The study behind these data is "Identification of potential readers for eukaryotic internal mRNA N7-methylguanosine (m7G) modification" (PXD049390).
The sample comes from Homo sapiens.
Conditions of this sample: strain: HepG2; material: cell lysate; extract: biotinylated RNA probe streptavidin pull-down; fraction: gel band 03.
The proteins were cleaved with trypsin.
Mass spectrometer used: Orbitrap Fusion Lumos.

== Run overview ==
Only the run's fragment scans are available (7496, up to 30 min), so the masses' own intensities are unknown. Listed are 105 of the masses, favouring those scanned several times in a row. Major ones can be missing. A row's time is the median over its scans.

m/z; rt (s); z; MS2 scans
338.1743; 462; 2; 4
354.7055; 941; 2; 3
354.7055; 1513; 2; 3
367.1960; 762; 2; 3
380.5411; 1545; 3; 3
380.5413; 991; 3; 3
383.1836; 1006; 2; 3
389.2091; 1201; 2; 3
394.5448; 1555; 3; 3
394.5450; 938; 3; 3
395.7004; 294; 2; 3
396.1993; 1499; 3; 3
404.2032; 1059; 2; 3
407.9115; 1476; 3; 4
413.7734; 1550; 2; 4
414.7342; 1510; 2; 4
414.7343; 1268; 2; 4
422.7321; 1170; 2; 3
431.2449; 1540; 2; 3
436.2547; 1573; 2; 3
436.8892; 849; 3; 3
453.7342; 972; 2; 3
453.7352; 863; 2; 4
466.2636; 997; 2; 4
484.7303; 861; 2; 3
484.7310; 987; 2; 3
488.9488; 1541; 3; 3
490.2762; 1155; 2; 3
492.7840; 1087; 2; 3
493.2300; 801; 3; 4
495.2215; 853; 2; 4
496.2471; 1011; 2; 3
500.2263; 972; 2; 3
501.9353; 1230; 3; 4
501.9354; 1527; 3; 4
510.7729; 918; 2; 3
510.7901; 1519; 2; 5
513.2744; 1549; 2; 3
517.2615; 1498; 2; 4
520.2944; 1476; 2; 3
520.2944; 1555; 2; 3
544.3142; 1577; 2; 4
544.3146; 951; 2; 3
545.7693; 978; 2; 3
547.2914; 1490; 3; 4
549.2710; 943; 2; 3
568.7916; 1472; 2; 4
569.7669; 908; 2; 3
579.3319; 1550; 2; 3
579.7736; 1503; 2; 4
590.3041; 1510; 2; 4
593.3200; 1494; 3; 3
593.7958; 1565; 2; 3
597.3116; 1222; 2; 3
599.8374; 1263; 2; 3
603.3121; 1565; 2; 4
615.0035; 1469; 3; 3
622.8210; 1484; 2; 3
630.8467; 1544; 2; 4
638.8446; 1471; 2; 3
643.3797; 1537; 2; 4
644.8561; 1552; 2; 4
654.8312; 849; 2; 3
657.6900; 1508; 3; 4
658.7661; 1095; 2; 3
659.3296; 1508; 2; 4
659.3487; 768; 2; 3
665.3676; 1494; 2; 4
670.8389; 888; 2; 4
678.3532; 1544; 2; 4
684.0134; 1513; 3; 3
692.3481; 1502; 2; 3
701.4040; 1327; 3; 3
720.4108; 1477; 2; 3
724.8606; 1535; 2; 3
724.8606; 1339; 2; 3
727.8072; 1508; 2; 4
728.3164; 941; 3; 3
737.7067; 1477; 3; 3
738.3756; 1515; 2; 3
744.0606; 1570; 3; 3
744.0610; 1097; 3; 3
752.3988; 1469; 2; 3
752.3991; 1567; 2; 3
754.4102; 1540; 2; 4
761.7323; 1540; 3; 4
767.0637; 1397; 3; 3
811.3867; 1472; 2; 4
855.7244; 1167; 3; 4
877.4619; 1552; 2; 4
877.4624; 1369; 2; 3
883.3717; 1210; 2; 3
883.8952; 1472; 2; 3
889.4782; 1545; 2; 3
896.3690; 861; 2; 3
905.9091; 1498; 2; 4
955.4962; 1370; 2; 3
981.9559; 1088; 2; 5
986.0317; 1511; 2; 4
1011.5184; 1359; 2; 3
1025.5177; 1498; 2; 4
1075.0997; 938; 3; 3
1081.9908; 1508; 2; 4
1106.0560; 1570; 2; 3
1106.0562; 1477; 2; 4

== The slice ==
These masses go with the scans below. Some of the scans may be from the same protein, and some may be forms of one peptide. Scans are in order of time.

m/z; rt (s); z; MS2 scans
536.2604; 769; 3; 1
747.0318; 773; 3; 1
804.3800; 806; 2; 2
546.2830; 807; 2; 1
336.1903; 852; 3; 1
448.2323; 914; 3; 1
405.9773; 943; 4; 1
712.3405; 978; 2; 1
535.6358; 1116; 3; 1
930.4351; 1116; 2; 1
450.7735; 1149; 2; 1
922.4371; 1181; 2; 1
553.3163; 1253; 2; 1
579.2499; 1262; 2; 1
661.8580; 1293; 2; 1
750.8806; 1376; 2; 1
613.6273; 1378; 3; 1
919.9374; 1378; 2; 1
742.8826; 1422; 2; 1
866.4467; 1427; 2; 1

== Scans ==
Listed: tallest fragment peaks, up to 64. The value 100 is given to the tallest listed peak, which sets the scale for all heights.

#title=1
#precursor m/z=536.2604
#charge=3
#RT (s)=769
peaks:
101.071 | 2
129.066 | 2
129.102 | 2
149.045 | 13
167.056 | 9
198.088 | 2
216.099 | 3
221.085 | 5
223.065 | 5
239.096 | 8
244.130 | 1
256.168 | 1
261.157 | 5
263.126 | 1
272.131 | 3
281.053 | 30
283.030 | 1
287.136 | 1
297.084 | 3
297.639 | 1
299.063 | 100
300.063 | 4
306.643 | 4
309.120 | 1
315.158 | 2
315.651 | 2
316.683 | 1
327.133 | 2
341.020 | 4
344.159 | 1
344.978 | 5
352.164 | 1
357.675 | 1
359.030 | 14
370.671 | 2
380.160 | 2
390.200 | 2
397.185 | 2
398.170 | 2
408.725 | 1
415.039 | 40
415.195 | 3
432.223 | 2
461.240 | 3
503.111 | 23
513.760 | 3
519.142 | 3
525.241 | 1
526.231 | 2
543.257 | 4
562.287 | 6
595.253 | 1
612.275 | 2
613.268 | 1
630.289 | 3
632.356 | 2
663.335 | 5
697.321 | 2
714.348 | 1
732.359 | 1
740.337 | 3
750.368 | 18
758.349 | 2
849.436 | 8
Shortlist:
* QQSAQSQVSTTAENK (confidence 0.98)
From: RNA cytidine acetyltransferase (NAT10, Q9H0A0)
Explained peaks: 261.157: y2 | 390.200: y3 | 461.240: y4 | 562.287: y5 | 663.335: y6 | 750.368: y7 | 849.436: y8 | 344.159: b3 | 415.195: b4 | 543.257: b5 | 630.289: b6 | 758.349: b7 | 129.102: y1-18 | 244.130: y2-17 | 732.359: y7-18 | 327.133: b3-17 | 397.185: b4-18 | 398.170: b4-17 | 525.241: b5-18 | 526.231: b5-17 | 612.275: b6-18 | 613.268: b6-17 | 740.337: b7-18 | 101.071: a1 | 287.136: int(QSA)

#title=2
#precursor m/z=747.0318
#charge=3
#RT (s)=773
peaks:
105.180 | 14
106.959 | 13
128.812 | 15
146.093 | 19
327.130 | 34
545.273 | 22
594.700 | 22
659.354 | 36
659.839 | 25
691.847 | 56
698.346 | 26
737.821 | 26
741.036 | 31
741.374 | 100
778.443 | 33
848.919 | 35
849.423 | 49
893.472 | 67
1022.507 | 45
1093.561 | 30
Relative to scan 1, this peptide measures about 632.31 Da heavier. Moved by the same mass: that scan's y2 to 893.472 (y8 here), y3 to 1022.507 (y9 here), y4 to 1093.561 (y10 here).
Shortlist:
* QQSAQSQVSTTAEN[+0.9840]KTTTTAR (confidence 0.90)
From: RNA cytidine acetyltransferase (NAT10, Q9H0A0)
Explained peaks: 778.443: y7 | 893.472: y8 | 1022.507: y9 | 1093.561: y10 | 691.847: y13^2+ | 741.374: y14^2+ | 848.919: y16^2+ | 327.130: b3-17 | 741.036: precursor-18^3+ | 849.423: y16^2+ 13C

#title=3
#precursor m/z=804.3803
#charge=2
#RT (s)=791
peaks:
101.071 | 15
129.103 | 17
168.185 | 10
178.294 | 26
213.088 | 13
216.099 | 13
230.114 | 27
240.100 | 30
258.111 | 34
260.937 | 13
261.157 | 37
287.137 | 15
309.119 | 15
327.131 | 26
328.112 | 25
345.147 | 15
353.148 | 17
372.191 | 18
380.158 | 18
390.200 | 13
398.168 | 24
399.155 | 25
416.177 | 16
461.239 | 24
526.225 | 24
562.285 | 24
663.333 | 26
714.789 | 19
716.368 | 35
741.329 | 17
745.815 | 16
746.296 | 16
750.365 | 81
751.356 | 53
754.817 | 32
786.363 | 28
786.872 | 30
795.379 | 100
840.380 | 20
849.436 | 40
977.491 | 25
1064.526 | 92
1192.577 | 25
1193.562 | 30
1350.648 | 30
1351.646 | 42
Relative to scan 1, the neutral mass is about 0.99 Da heavier. Recurring here: scan 1's y2, y3, y4, y5, y6, y7 and y8. Shifted by that mass: scan 1's b3 to 345.147, b4 to 416.177.
Shortlist:
* QQ[+0.9840]SAQSQVSTTAENK (confidence 0.75)
* Q[+0.9840]QSAQSQVSTTAENK (confidence 0.25)
The peaks do not settle the modification site.
From: RNA cytidine acetyltransferase (NAT10, Q9H0A0)
Explained peaks (first sequence): 261.157: y2 | 390.200: y3 | 461.239: y4 | 562.285: y5 | 663.333: y6 | 750.365: y7 | 849.436: y8 | 977.491: y9 | 1064.526: y10 | 1192.577: y11 | 1350.648: y13 | 258.111: b2 | 345.147: b3 | 416.177: b4 | 129.103: y1-18 | 372.191: y3-18 | 240.100: b2-18 | 327.131: b3-18 | 328.112: b3-17 | 398.168: b4-18 | 399.155: b4-17 | 526.225: b5-18 | 741.329: b7-18 | 840.380: b8-18 | 101.071: a1 | 230.114: a2 | 795.379: precursor-18^2+ | 216.099: int(QS) | 287.137: int(SAQ) | 1351.646: y13 13C

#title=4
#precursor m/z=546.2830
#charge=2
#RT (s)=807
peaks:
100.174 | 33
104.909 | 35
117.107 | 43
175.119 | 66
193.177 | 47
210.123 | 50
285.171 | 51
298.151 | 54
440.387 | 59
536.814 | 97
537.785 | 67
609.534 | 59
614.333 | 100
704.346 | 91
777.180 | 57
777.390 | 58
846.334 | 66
Shortlist:
* GTRYPEVNR (confidence 0.99)
From: Death domain-associated protein 6 (DAXX, Q9UER7)
Explained peaks: 175.119: y1 | 614.333: y5 | 777.390: y6 | 704.346: b6 | 298.151: b3-17

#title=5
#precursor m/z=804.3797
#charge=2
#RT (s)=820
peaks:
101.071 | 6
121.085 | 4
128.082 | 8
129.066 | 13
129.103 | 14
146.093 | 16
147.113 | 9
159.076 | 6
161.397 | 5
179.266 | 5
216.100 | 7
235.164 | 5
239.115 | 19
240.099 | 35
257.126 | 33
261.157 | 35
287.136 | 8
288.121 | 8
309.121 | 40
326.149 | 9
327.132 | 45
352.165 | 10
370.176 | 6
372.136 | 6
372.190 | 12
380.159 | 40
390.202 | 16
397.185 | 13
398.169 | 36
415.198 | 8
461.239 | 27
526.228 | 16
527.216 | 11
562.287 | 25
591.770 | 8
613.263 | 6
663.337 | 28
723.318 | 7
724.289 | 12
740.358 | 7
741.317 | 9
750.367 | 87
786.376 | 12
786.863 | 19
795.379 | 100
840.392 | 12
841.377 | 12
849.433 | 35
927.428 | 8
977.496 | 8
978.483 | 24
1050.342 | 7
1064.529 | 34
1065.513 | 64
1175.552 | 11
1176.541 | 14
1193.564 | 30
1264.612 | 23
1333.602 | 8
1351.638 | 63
Compared with scan 1, this peptide measures about 0.99 Da heavier. Recurring here: scan 1's b4, y2, y3, y4, y5, y6, y7 and y8.
Shortlist:
* QQSAQSQ[+0.9840]VSTTAENK (confidence 0.75)
* QQSAQ[+0.9840]SQVSTTAENK (confidence 0.25)
The peaks do not settle the modification site.
From: RNA cytidine acetyltransferase (NAT10, Q9H0A0)
Explained peaks (first sequence): 147.113: y1 | 261.157: y2 | 390.202: y3 | 461.239: y4 | 562.287: y5 | 663.337: y6 | 750.367: y7 | 849.433: y8 | 978.483: y9 | 1065.513: y10 | 1193.564: y11 | 1264.612: y12 | 1351.638: y13 | 740.358: y14^2+ | 257.126: b2 | 415.198: b4 | 129.103: y1-18 | 372.190: y3-18 | 1175.552: y11-18 | 1176.541: y11-17 | 239.115: b2-18 | 240.099: b2-17 | 326.149: b3-18 | 327.132: b3-17 | 397.185: b4-18 | 398.169: b4-17 | 526.228: b5-17 | 613.263: b6-17 | 741.317: b7-18 | 840.392: b8-18 | 841.377: b8-17 | 927.428: b9-18 | 101.071: a1 | 795.379: precursor-18^2+ | 159.076: int(SA) | 216.100: int(QS) | 287.136: int(QSA)

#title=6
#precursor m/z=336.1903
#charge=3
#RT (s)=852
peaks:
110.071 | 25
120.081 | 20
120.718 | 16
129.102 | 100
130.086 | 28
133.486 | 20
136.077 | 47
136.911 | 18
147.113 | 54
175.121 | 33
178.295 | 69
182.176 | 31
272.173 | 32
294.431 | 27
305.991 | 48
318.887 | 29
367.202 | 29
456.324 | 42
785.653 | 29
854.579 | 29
Shortlist: unidentified

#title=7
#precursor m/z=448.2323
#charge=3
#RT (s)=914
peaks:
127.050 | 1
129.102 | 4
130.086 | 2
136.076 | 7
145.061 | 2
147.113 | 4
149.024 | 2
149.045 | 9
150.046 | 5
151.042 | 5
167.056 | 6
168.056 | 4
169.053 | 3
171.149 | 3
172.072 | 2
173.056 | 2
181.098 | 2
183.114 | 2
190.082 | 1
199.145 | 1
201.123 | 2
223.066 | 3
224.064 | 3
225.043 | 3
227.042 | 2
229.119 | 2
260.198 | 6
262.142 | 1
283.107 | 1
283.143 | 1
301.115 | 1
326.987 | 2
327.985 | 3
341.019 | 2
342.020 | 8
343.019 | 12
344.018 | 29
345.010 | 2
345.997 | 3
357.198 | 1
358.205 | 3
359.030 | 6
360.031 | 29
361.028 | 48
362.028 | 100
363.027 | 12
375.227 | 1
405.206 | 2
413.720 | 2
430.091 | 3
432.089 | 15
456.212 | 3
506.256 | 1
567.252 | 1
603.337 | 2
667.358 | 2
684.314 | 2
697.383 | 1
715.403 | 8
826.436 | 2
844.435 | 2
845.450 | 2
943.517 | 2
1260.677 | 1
Shortlist:
* QQELEQQRQR (confidence 0.55)
* GSHSNSRKNIDK (confidence 0.10)
Different peptides fit this precursor.
From: Histone deacetylase 5 (HDAC5, Q9UQL6), if the peptide is right
Explained peaks (first sequence): 715.403: y5 | 358.205: y5^2+ | 844.435: y6 | 826.436: y6-18 | 413.720: y6-18^2+

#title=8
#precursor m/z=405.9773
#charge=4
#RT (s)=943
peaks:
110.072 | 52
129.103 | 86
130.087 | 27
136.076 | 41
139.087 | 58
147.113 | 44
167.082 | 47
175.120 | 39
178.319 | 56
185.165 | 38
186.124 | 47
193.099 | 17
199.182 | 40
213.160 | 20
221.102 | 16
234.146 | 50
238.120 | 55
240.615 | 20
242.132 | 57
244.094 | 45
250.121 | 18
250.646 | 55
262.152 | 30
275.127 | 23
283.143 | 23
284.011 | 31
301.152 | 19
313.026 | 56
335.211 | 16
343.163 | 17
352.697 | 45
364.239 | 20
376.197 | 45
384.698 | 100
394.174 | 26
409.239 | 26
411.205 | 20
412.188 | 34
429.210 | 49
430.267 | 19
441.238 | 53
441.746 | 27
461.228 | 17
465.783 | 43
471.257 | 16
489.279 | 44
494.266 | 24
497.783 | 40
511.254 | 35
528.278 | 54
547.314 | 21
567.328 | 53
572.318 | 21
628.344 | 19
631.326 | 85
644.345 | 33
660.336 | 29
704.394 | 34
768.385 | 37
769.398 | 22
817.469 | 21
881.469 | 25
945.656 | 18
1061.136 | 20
Shortlist:
* GKDQVVILHHM[+15.9949]LSK (confidence 0.99)
From: RNA cytidine acetyltransferase (NAT10, Q9H0A0)
Explained peaks: 147.113: y1 | 234.146: y2 | 494.266: y4 | 631.326: y5 | 768.385: y6 | 384.698: y6^2+ | 881.469: y7 | 441.238: y7^2+ | 497.783: y8^2+ | 547.314: y9^2+ | 186.124: b2 | 301.152: b3 | 429.210: b4 | 528.278: b5 | 129.103: y1-18 | 130.087: y1-17 | 430.267: y4-64 | 567.328: y5-64 | 352.697: y6-64^2+ | 817.469: y7-64 | 409.239: y7-64^2+ | 465.783: y8-64^2+ | 283.143: b3-18 | 411.205: b4-18 | 412.188: b4-17 | 511.254: b5-17 | 343.163: int(DQV) | 364.239: int(ILH) | 471.257: int(KDQV) | 110.072: imm H

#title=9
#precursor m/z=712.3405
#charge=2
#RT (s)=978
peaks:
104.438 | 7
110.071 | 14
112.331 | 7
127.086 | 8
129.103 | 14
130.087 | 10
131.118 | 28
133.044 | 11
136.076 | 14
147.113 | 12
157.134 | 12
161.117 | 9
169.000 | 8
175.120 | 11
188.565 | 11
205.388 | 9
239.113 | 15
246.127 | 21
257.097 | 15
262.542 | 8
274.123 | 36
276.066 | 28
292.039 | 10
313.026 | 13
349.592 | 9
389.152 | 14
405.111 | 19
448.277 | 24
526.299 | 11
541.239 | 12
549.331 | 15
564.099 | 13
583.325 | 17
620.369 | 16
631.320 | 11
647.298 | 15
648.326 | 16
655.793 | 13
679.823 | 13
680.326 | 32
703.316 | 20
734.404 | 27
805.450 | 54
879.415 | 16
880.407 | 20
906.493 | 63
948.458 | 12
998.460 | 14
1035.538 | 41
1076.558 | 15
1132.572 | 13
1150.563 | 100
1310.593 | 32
Shortlist:
* IC[+57.0215]DETANATSTLK (confidence 0.99)
From: Transcription termination factor 1 (TTF1, Q15361)
Explained peaks: 147.113: y1 | 448.277: y4 | 549.331: y5 | 620.369: y6 | 734.404: y7 | 805.450: y8 | 906.493: y9 | 1035.538: y10 | 1150.563: y11 | 1310.593: y12 | 655.793: y12^2+ | 274.123: b2 | 389.152: b3 | 129.103: y1-18 | 130.087: y1-17 | 647.298: y12-17^2+ | 246.127: a2 | 276.066: int(C[+57.0215]D) | 405.111: int(C[+57.0215]DE) | 133.044: imm C(cam)

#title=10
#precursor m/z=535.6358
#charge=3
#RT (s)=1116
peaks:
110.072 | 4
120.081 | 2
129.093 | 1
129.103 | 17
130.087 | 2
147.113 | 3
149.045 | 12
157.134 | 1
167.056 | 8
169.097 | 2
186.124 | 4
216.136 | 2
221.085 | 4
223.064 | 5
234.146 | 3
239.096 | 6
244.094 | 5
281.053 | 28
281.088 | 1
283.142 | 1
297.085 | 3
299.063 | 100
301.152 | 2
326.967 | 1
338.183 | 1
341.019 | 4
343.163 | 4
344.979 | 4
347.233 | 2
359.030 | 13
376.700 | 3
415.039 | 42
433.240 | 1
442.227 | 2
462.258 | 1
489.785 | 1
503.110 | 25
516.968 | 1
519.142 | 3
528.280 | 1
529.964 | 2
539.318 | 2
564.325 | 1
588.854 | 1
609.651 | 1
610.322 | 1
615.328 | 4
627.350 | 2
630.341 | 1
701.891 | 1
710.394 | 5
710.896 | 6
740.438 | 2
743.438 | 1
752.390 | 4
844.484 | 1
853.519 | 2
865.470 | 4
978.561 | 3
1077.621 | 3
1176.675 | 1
Relative to scan 8, the neutral mass is about 15.99 Da lighter. Shared peaks include that scan's b2, b3, b5, y1 and y2. Moved by the same mass, divided by the ion's charge: that scan's y5 to 615.328, y6 to 752.390, y6^2+ to 376.700, y7 to 865.470, y7^2+ to 433.240.
Shortlist:
* GKDQVVILHHMLSK (confidence 0.99)
From: RNA cytidine acetyltransferase (NAT10, Q9H0A0)
Explained peaks: 147.113: y1 | 234.146: y2 | 347.233: y3 | 615.328: y5 | 752.390: y6 | 376.700: y6^2+ | 865.470: y7 | 433.240: y7^2+ | 978.561: y8 | 489.785: y8^2+ | 1077.621: y9 | 539.318: y9^2+ | 1176.675: y10 | 588.854: y10^2+ | 710.394: y12^2+ | 186.124: b2 | 301.152: b3 | 528.280: b5 | 627.350: b6 | 740.438: b7 | 853.519: b8 | 564.325: b10^2+ | 129.103: y1-18 | 130.087: y1-17 | 216.136: y2-18 | 701.891: y12-17^2+ | 169.097: b2-17 | 283.142: b3-18 | 610.322: b6-17 | 529.964: precursor-17^3+ | 110.072: imm H | 710.896: y12^2+ 13C

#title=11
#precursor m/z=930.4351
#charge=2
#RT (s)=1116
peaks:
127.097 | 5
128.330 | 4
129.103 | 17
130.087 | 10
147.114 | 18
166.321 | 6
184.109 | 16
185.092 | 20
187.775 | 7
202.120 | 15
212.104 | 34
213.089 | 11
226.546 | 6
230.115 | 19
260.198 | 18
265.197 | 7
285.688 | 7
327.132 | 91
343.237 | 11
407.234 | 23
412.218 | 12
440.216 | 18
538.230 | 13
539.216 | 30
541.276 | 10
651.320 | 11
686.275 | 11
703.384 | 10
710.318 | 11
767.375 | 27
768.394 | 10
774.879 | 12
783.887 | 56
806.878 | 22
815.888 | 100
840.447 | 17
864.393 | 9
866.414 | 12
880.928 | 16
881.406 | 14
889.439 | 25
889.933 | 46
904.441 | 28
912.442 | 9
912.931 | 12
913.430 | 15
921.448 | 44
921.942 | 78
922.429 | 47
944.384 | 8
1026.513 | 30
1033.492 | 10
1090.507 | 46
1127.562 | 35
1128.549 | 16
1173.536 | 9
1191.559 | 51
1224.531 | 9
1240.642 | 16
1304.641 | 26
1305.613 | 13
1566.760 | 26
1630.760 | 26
Shortlist:
* QTPNDLTGEHSC[+57.0215]IM[+15.9949]LK (confidence 0.99)
From: RNA cytidine acetyltransferase (NAT10, Q9H0A0)
Explained peaks: 147.114: y1 | 260.198: y2 | 407.234: y3 | 767.375: y6 | 904.441: y7 | 1033.492: y8 | 1090.507: y9 | 1191.559: y10 | 1304.641: y11 | 1630.760: y14 | 815.888: y14^2+ | 866.414: y15^2+ | 230.115: b2 | 129.103: y1-18 | 130.087: y1-17 | 343.237: y3-64 | 703.384: y6-64 | 840.447: y7-64 | 1026.513: y9-64 | 1127.562: y10-64 | 1173.536: y10-18 | 1240.642: y11-64 | 1566.760: y14-64 | 783.887: y14-64^2+ | 806.878: y14-18^2+ | 212.104: b2-18 | 213.089: b2-17 | 538.230: b5-18 | 539.216: b5-17 | 651.320: b6-18 | 202.120: a2 | 327.132: int(PND) | 440.216: int(PNDL)

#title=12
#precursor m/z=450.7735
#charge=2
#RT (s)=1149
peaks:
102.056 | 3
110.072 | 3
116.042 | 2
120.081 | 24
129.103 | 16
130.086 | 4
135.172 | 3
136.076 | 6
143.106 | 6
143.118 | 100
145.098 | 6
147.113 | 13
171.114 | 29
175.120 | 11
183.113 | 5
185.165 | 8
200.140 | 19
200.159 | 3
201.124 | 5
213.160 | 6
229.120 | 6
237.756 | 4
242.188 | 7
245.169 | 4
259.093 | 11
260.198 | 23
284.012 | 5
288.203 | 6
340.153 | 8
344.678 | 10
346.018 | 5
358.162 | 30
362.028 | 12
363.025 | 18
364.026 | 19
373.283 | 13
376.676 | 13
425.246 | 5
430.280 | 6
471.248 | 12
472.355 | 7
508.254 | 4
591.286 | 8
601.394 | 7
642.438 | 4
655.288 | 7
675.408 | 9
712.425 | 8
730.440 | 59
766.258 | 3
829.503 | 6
Shortlist:
* AVEEVILK (confidence 0.99)
From: Transcription termination factor 1 (TTF1, Q15361)
Explained peaks: 147.113: y1 | 260.198: y2 | 373.283: y3 | 472.355: y4 | 601.394: y5 | 730.440: y6 | 829.503: y7 | 171.114: b2 | 129.103: y1-18 | 130.086: y1-17 | 242.188: y2-18 | 712.425: y6-18 | 143.118: a2 | 185.165: int(VI-28) | 201.124: int(VE-28) | 213.160: int(VI) | 229.120: int(VE) | 259.093: int(EE) | 340.153: int(VEE-18) | 358.162: int(VEE) | 471.248: int(EEVI) | 102.056: imm E

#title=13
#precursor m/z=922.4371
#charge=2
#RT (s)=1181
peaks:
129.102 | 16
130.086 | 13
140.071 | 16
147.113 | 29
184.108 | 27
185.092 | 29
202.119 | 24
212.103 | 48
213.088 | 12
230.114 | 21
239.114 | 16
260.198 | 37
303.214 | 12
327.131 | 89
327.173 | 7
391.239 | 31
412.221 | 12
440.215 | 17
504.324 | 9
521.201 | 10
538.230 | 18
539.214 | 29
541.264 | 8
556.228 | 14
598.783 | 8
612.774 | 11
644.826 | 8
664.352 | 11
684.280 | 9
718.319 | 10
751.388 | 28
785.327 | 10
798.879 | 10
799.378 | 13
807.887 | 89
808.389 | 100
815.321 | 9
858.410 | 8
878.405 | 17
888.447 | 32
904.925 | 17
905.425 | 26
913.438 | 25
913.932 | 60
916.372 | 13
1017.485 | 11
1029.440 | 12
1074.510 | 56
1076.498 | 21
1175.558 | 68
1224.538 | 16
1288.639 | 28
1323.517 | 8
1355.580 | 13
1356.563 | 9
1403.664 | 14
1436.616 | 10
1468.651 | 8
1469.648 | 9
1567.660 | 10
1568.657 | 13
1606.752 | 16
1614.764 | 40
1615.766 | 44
Relative to scan 11, the neutral mass is about 16.00 Da lighter. Recurring here: that scan's b2, y1 and y2. Moved by the same mass: that scan's y3 to 391.239, y6 to 751.388, y7 to 888.447, y8 to 1017.485, y9 to 1074.510.
Shortlist:
* QTPNDLTGEHSC[+57.0215]IMLK (confidence 0.99)
From: RNA cytidine acetyltransferase (NAT10, Q9H0A0)
Explained peaks: 147.113: y1 | 260.198: y2 | 391.239: y3 | 504.324: y4 | 664.352: y5 | 751.388: y6 | 888.447: y7 | 1017.485: y8 | 1074.510: y9 | 1175.558: y10 | 1288.639: y11 | 644.826: y11^2+ | 1403.664: y12 | 1614.764: y14 | 807.887: y14^2+ | 858.410: y15^2+ | 230.114: b2 | 129.102: y1-18 | 130.086: y1-17 | 798.879: y14-18^2+ | 799.378: y14-17^2+ | 212.103: b2-18 | 213.088: b2-17 | 538.230: b5-18 | 539.214: b5-17 | 1323.517: b12-17 | 1436.616: b13-17 | 718.319: b13-18^2+ | 1567.660: b14-17 | 202.119: a2 | 913.438: precursor-18^2+ | 913.932: precursor-17^2+ | 327.131: int(PND) | 440.215: int(PNDL) | 541.264: int(PNDLT) | 808.389: y14^2+ 13C | 1568.657: b14-17 13C | 1615.766: y14 13C

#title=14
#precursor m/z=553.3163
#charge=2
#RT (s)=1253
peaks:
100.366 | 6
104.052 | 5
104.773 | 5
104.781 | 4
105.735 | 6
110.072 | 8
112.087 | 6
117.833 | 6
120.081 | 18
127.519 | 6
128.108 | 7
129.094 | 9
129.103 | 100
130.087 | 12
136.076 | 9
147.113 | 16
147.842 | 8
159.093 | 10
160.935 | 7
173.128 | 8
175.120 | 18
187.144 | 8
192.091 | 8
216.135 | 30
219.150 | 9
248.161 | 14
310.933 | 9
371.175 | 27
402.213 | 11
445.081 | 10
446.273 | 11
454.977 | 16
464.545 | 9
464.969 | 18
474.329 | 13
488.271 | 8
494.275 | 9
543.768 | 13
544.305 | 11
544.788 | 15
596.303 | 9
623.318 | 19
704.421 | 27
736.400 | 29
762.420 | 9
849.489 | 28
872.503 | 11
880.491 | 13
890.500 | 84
Shortlist:
* SKWTEILTK (confidence 0.95)
From: Transcription termination factor 1 (TTF1, Q15361)
Explained peaks: 147.113: y1 | 248.161: y2 | 474.329: y4 | 704.421: y6 | 890.500: y7 | 216.135: b2 | 402.213: b3 | 129.103: y1-18 | 130.087: y1-17 | 159.093: imm W

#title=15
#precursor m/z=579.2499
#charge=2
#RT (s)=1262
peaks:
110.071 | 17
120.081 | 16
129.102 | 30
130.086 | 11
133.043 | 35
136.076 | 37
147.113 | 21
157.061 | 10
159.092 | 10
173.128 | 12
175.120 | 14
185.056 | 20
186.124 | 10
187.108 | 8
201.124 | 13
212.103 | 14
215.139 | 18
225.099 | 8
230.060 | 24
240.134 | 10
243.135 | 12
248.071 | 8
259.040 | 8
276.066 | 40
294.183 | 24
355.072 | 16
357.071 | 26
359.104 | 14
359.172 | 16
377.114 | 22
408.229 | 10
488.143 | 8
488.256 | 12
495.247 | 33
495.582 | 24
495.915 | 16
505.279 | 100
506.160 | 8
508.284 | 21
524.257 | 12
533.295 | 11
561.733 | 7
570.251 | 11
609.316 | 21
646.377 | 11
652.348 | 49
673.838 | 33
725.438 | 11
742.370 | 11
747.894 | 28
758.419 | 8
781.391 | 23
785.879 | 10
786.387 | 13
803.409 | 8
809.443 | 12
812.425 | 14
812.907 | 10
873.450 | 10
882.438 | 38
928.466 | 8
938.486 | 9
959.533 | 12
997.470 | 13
Shortlist:
* C[+57.0215]DTEFPNFK (confidence 0.99)
From: Replication protein A 70 kDa DNA-binding subunit (RPA1, P27694)
Explained peaks: 147.113: y1 | 294.183: y2 | 408.229: y3 | 505.279: y4 | 652.348: y5 | 781.391: y6 | 882.438: y7 | 997.470: y8 | 276.066: b2 | 377.114: b3 | 506.160: b4 | 129.102: y1-18 | 130.086: y1-17 | 488.256: y4-17 | 359.104: b3-18 | 488.143: b4-18 | 133.043: a1 | 248.071: a2 | 570.251: precursor-18^2+ | 212.103: int(PN) | 359.172: int(FPN) | 120.081: imm F

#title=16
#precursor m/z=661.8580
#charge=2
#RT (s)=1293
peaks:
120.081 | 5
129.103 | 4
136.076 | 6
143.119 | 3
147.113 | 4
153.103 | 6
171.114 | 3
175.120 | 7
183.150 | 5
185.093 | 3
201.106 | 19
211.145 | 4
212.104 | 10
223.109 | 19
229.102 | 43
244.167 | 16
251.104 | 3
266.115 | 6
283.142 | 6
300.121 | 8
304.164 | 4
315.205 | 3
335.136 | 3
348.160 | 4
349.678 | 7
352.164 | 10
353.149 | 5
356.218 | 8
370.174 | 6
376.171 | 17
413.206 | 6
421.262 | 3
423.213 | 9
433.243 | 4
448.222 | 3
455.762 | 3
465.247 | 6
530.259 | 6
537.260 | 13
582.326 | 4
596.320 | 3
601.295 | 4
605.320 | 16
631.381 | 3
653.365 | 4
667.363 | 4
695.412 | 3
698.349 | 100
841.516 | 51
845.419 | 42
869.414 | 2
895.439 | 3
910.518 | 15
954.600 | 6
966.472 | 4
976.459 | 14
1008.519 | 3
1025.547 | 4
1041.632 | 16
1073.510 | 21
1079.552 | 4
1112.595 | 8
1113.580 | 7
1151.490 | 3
Shortlist:
* LPSDPFTHLAPK (confidence 0.99)
From: Endoribonuclease Dicer (DICER1, Q9UPY3)
Explained peaks: 147.113: y1 | 244.167: y2 | 315.205: y3 | 910.518: y8 | 455.762: y8^2+ | 1025.547: y9 | 605.320: y11^2+ | 211.145: b2 | 413.206: b4 | 895.439: b8 | 448.222: b8^2+ | 1008.519: b9 | 1079.552: b10 | 129.103: y1-18 | 596.320: y11-18^2+ | 183.150: a2 | 120.081: imm F
Probable second peptide in the scan: SYPMFPAPEER/2 at m/z 662.31, with 175.120: y1 | 251.104: b2 | 304.164: y2 | 348.160: b3 | 530.259: y4 | 601.295: y5 | 698.349: y6 | 845.419: y7 | 976.459: y8 | 1073.510: y9

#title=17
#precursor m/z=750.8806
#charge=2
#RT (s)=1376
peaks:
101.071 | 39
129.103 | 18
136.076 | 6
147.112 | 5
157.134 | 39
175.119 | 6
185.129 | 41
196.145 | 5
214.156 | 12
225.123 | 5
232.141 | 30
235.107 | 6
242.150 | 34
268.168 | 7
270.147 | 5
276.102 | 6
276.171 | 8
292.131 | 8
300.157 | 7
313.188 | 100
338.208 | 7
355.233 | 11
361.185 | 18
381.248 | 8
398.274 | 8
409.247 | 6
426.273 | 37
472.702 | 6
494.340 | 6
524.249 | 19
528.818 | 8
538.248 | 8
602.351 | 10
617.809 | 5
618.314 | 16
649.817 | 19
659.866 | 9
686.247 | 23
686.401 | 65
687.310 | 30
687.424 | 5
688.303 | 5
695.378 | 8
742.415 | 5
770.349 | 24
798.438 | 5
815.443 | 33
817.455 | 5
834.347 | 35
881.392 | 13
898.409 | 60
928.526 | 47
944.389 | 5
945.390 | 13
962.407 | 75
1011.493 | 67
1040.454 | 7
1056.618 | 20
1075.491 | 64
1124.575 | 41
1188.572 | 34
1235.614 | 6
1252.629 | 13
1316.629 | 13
Shortlist:
* ALQLLQM[+15.9949]YYEGR (confidence 0.99)
From: RNA cytidine acetyltransferase (NAT10, Q9H0A0)
Explained peaks: 175.119: y1 | 232.141: y2 | 361.185: y3 | 524.249: y4 | 687.310: y5 | 834.347: y6 | 962.407: y7 | 1075.491: y8 | 538.248: y8^2+ | 1188.572: y9 | 1316.629: y10 | 185.129: b2 | 313.188: b3 | 426.273: b4 | 770.349: y6-64 | 898.409: y7-64 | 944.389: y7-18 | 472.702: y7-18^2+ | 1011.493: y8-64 | 1124.575: y9-64 | 1252.629: y10-64 | 649.817: y10-18^2+ | 409.247: b4-17 | 157.134: a2 | 398.274: a4 | 214.156: int(LQ-28) | 242.150: int(LQ) | 276.102: int(QM[+15.9949]) | 355.233: int(LQL) | 101.071: imm Q | 136.076: imm Y
Probable second peptide in the scan: IANFKIEPPGLFR/2 at m/z 751.43, with 686.401: y6 | 687.424: b6 | 815.443: y7 | 928.526: y8 | 1056.618: y9

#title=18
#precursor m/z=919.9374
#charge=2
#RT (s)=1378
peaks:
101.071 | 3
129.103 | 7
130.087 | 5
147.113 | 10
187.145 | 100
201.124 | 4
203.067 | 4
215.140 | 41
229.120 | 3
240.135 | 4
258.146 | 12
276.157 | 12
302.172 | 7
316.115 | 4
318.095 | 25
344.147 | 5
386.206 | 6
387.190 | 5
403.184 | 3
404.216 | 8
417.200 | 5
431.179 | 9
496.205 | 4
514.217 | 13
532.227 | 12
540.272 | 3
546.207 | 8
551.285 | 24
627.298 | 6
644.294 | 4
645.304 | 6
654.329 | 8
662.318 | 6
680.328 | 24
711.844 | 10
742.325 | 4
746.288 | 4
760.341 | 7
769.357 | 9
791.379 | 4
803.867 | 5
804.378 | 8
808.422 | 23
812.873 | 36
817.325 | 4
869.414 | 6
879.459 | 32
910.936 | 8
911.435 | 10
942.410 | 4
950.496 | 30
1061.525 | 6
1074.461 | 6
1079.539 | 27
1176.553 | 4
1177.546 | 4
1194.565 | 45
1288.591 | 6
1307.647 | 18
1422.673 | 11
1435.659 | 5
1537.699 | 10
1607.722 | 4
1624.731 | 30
Shortlist:
* TLSDDLDEAAKEFQEK (confidence 0.99)
From: RNA cytidine acetyltransferase (NAT10, Q9H0A0)
Explained peaks: 147.113: y1 | 276.157: y2 | 404.216: y3 | 551.285: y4 | 680.328: y5 | 808.422: y6 | 879.459: y7 | 950.496: y8 | 1079.539: y9 | 540.272: y9^2+ | 1194.565: y10 | 1307.647: y11 | 654.329: y11^2+ | 1422.673: y12 | 711.844: y12^2+ | 1537.699: y13 | 769.357: y13^2+ | 1624.731: y14 | 812.873: y14^2+ | 869.414: y15^2+ | 215.140: b2 | 302.172: b3 | 417.200: b4 | 532.227: b5 | 645.304: b6 | 760.341: b7 | 1288.591: b12 | 1435.659: b13 | 129.103: y1-18 | 130.087: y1-17 | 258.146: y2-18 | 386.206: y3-18 | 387.190: y3-17 | 662.318: y5-18 | 1061.525: y9-18 | 1176.553: y10-18 | 1177.546: y10-17 | 1607.722: y14-17 | 803.867: y14-18^2+ | 514.217: b5-18 | 627.298: b6-18 | 742.325: b7-18 | 942.410: b9-18 | 187.145: a2 | 910.936: precursor-18^2+ | 911.435: precursor-17^2+ | 201.124: int(LS) | 203.067: int(SD) | 229.120: int(DL) | 316.115: int(DEA) | 318.095: int(SDD) | 344.147: int(DDL) | 431.179: int(LSDD) | 101.071: imm Q

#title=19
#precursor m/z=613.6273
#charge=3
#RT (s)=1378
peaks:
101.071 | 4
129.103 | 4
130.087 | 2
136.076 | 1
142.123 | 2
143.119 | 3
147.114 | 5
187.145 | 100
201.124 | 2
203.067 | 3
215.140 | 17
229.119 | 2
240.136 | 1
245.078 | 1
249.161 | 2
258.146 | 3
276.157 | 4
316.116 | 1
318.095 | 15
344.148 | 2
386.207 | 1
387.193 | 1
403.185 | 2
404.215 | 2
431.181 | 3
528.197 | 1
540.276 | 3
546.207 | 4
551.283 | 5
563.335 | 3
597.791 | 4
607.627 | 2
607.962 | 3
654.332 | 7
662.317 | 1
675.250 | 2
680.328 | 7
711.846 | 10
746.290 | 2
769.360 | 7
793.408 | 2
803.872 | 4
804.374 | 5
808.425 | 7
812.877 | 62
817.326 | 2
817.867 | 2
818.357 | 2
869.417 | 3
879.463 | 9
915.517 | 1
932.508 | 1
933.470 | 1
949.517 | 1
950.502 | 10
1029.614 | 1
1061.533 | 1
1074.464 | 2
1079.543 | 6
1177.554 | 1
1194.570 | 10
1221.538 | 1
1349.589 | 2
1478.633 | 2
The same neutral mass as scan 18, at another charge and at about the same time. The peaks in common include that scan's y9, y9^2+, y10, y11^2+, y12^2+, y13^2+, y14^2+ and y15^2+.
Shortlist:
* TLSDDLDEAAKEFQEK (confidence 0.99)
From: RNA cytidine acetyltransferase (NAT10, Q9H0A0)
Explained peaks: 147.114: y1 | 276.157: y2 | 404.215: y3 | 551.283: y4 | 680.328: y5 | 808.425: y6 | 879.463: y7 | 950.502: y8 | 1079.543: y9 | 540.276: y9^2+ | 1194.570: y10 | 597.791: y10^2+ | 654.332: y11^2+ | 711.846: y12^2+ | 769.360: y13^2+ | 812.877: y14^2+ | 869.417: y15^2+ | 215.140: b2 | 129.103: y1-18 | 130.087: y1-17 | 258.146: y2-18 | 386.207: y3-18 | 387.193: y3-17 | 662.317: y5-18 | 933.470: y8-17 | 1061.533: y9-18 | 1177.554: y10-17 | 803.872: y14-18^2+ | 187.145: a2 | 607.627: precursor-18^3+ | 201.124: int(LS) | 203.067: int(SD) | 229.119: int(DL) | 245.078: int(DE) | 316.116: int(DEA) | 318.095: int(SDD) | 344.148: int(DDL) | 431.181: int(LSDD) | 101.071: imm Q | 607.962: precursor-18^3+ 13C | 804.374: y14-18^2+ 13C

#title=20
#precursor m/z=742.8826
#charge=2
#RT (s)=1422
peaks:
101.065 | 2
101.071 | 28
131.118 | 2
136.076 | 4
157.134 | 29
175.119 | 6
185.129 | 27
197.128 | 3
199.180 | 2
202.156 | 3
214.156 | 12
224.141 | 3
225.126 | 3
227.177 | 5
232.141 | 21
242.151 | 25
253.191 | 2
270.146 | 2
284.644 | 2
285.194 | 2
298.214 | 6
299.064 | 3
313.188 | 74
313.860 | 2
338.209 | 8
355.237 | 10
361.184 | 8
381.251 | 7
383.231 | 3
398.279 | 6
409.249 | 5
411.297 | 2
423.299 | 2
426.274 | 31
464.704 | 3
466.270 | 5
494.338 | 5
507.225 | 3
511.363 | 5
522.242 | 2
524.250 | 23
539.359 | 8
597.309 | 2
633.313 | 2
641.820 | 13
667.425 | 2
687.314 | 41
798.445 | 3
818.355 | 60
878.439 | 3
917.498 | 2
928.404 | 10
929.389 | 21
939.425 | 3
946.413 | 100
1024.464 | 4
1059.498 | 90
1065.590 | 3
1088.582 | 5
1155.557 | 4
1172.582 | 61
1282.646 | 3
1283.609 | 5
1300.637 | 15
Compared with scan 17, this peptide measures about 16.00 Da lighter. Shared peaks include scan 17's b2, b3, b4, y1, y2, y3, y4 and y5. Moved by the same mass: scan 17's y6 to 818.355, y7 to 946.413, y8 to 1059.498, y9 to 1172.582, y10 to 1300.637.
Shortlist:
* ALQLLQMYYEGR (confidence 0.99)
From: RNA cytidine acetyltransferase (NAT10, Q9H0A0)
Explained peaks: 175.119: y1 | 232.141: y2 | 361.184: y3 | 524.250: y4 | 687.314: y5 | 818.355: y6 | 946.413: y7 | 1059.498: y8 | 1172.582: y9 | 1300.637: y10 | 185.129: b2 | 313.188: b3 | 426.274: b4 | 539.359: b5 | 507.225: y4-17 | 928.404: y7-18 | 929.389: y7-17 | 464.704: y7-18^2+ | 1155.557: y9-17 | 1283.609: y10-17 | 641.820: y10-18^2+ | 409.249: b4-17 | 157.134: a2 | 285.194: a3 | 398.279: a4 | 511.363: a5 | 199.180: int(LL-28) | 214.156: int(LQ-28) | 227.177: int(LL) | 242.151: int(LQ) | 355.237: int(LQL) | 101.071: imm Q | 136.076: imm Y

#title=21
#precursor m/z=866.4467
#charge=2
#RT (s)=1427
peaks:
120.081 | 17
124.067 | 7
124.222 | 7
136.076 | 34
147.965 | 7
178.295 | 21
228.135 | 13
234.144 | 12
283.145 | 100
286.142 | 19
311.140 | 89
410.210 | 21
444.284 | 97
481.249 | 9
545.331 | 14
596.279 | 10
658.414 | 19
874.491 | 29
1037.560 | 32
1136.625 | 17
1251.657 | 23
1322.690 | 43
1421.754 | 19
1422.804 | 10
Shortlist:
* FYVADVYTDLTPLSK (confidence 0.99)
From: Endoribonuclease Dicer (DICER1, Q9UPY3)
Explained peaks: 234.144: y2 | 444.284: y4 | 545.331: y5 | 658.414: y6 | 874.491: y8 | 1037.560: y9 | 1136.625: y10 | 1251.657: y11 | 1322.690: y12 | 1421.754: y13 | 311.140: b2 | 410.210: b3 | 481.249: b4 | 596.279: b5 | 283.145: a2 | 286.142: int(VAD) | 120.081: imm F | 136.076: imm Y

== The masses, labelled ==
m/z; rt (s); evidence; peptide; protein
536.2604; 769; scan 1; QQSAQSQVSTTAENK; NAT10
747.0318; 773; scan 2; QQSAQSQVSTTAEN[+0.9840]KTTTTAR; NAT10
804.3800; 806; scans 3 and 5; QQ[+0.9840]SAQSQVSTTAENK (site uncertain); NAT10
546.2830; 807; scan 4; GTRYPEVNR; DAXX
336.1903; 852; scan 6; no label; -
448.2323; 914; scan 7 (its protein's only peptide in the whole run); QQELEQQRQR (uncertain); HDAC5, if the peptide is right (rests on one peptide)
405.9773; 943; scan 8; GKDQVVILHHM[+15.9949]LSK; NAT10
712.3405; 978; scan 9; IC[+57.0215]DETANATSTLK; TTF1
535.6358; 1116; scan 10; GKDQVVILHHMLSK; NAT10
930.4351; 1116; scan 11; QTPNDLTGEHSC[+57.0215]IM[+15.9949]LK; NAT10
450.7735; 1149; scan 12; AVEEVILK; TTF1
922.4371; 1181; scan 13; QTPNDLTGEHSC[+57.0215]IMLK; NAT10
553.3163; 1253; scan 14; SKWTEILTK; TTF1
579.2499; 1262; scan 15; C[+57.0215]DTEFPNFK; RPA1
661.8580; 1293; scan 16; LPSDPFTHLAPK; DICER1
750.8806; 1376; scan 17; ALQLLQM[+15.9949]YYEGR; NAT10
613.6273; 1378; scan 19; TLSDDLDEAAKEFQEK; NAT10
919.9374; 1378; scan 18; TLSDDLDEAAKEFQEK; NAT10
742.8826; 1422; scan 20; ALQLLQMYYEGR; NAT10
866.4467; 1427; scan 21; FYVADVYTDLTPLSK; DICER1

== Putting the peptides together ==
- Scans 1, 2, 3, 5, 8, 10, 11, 13, 17, 18, 19 and 20: 6 peptides of RNA cytidine acetyltransferase (NAT10, Q9H0A0). These scans cover residues 33-46, 433-453, 644-655, 735-750 and 932-947 of its 1025 residues.
- Scans 9, 12 and 14: 3 peptides of Transcription termination factor 1 (TTF1, Q15361). These scans cover residues 72-84, 680-687 and 739-747 of its 905 residues.
- Scans 16 and 21: 2 peptides of Endoribonuclease Dicer (DICER1, Q9UPY3). These scans cover residues 641-652 and 945-959 of its 1922 residues.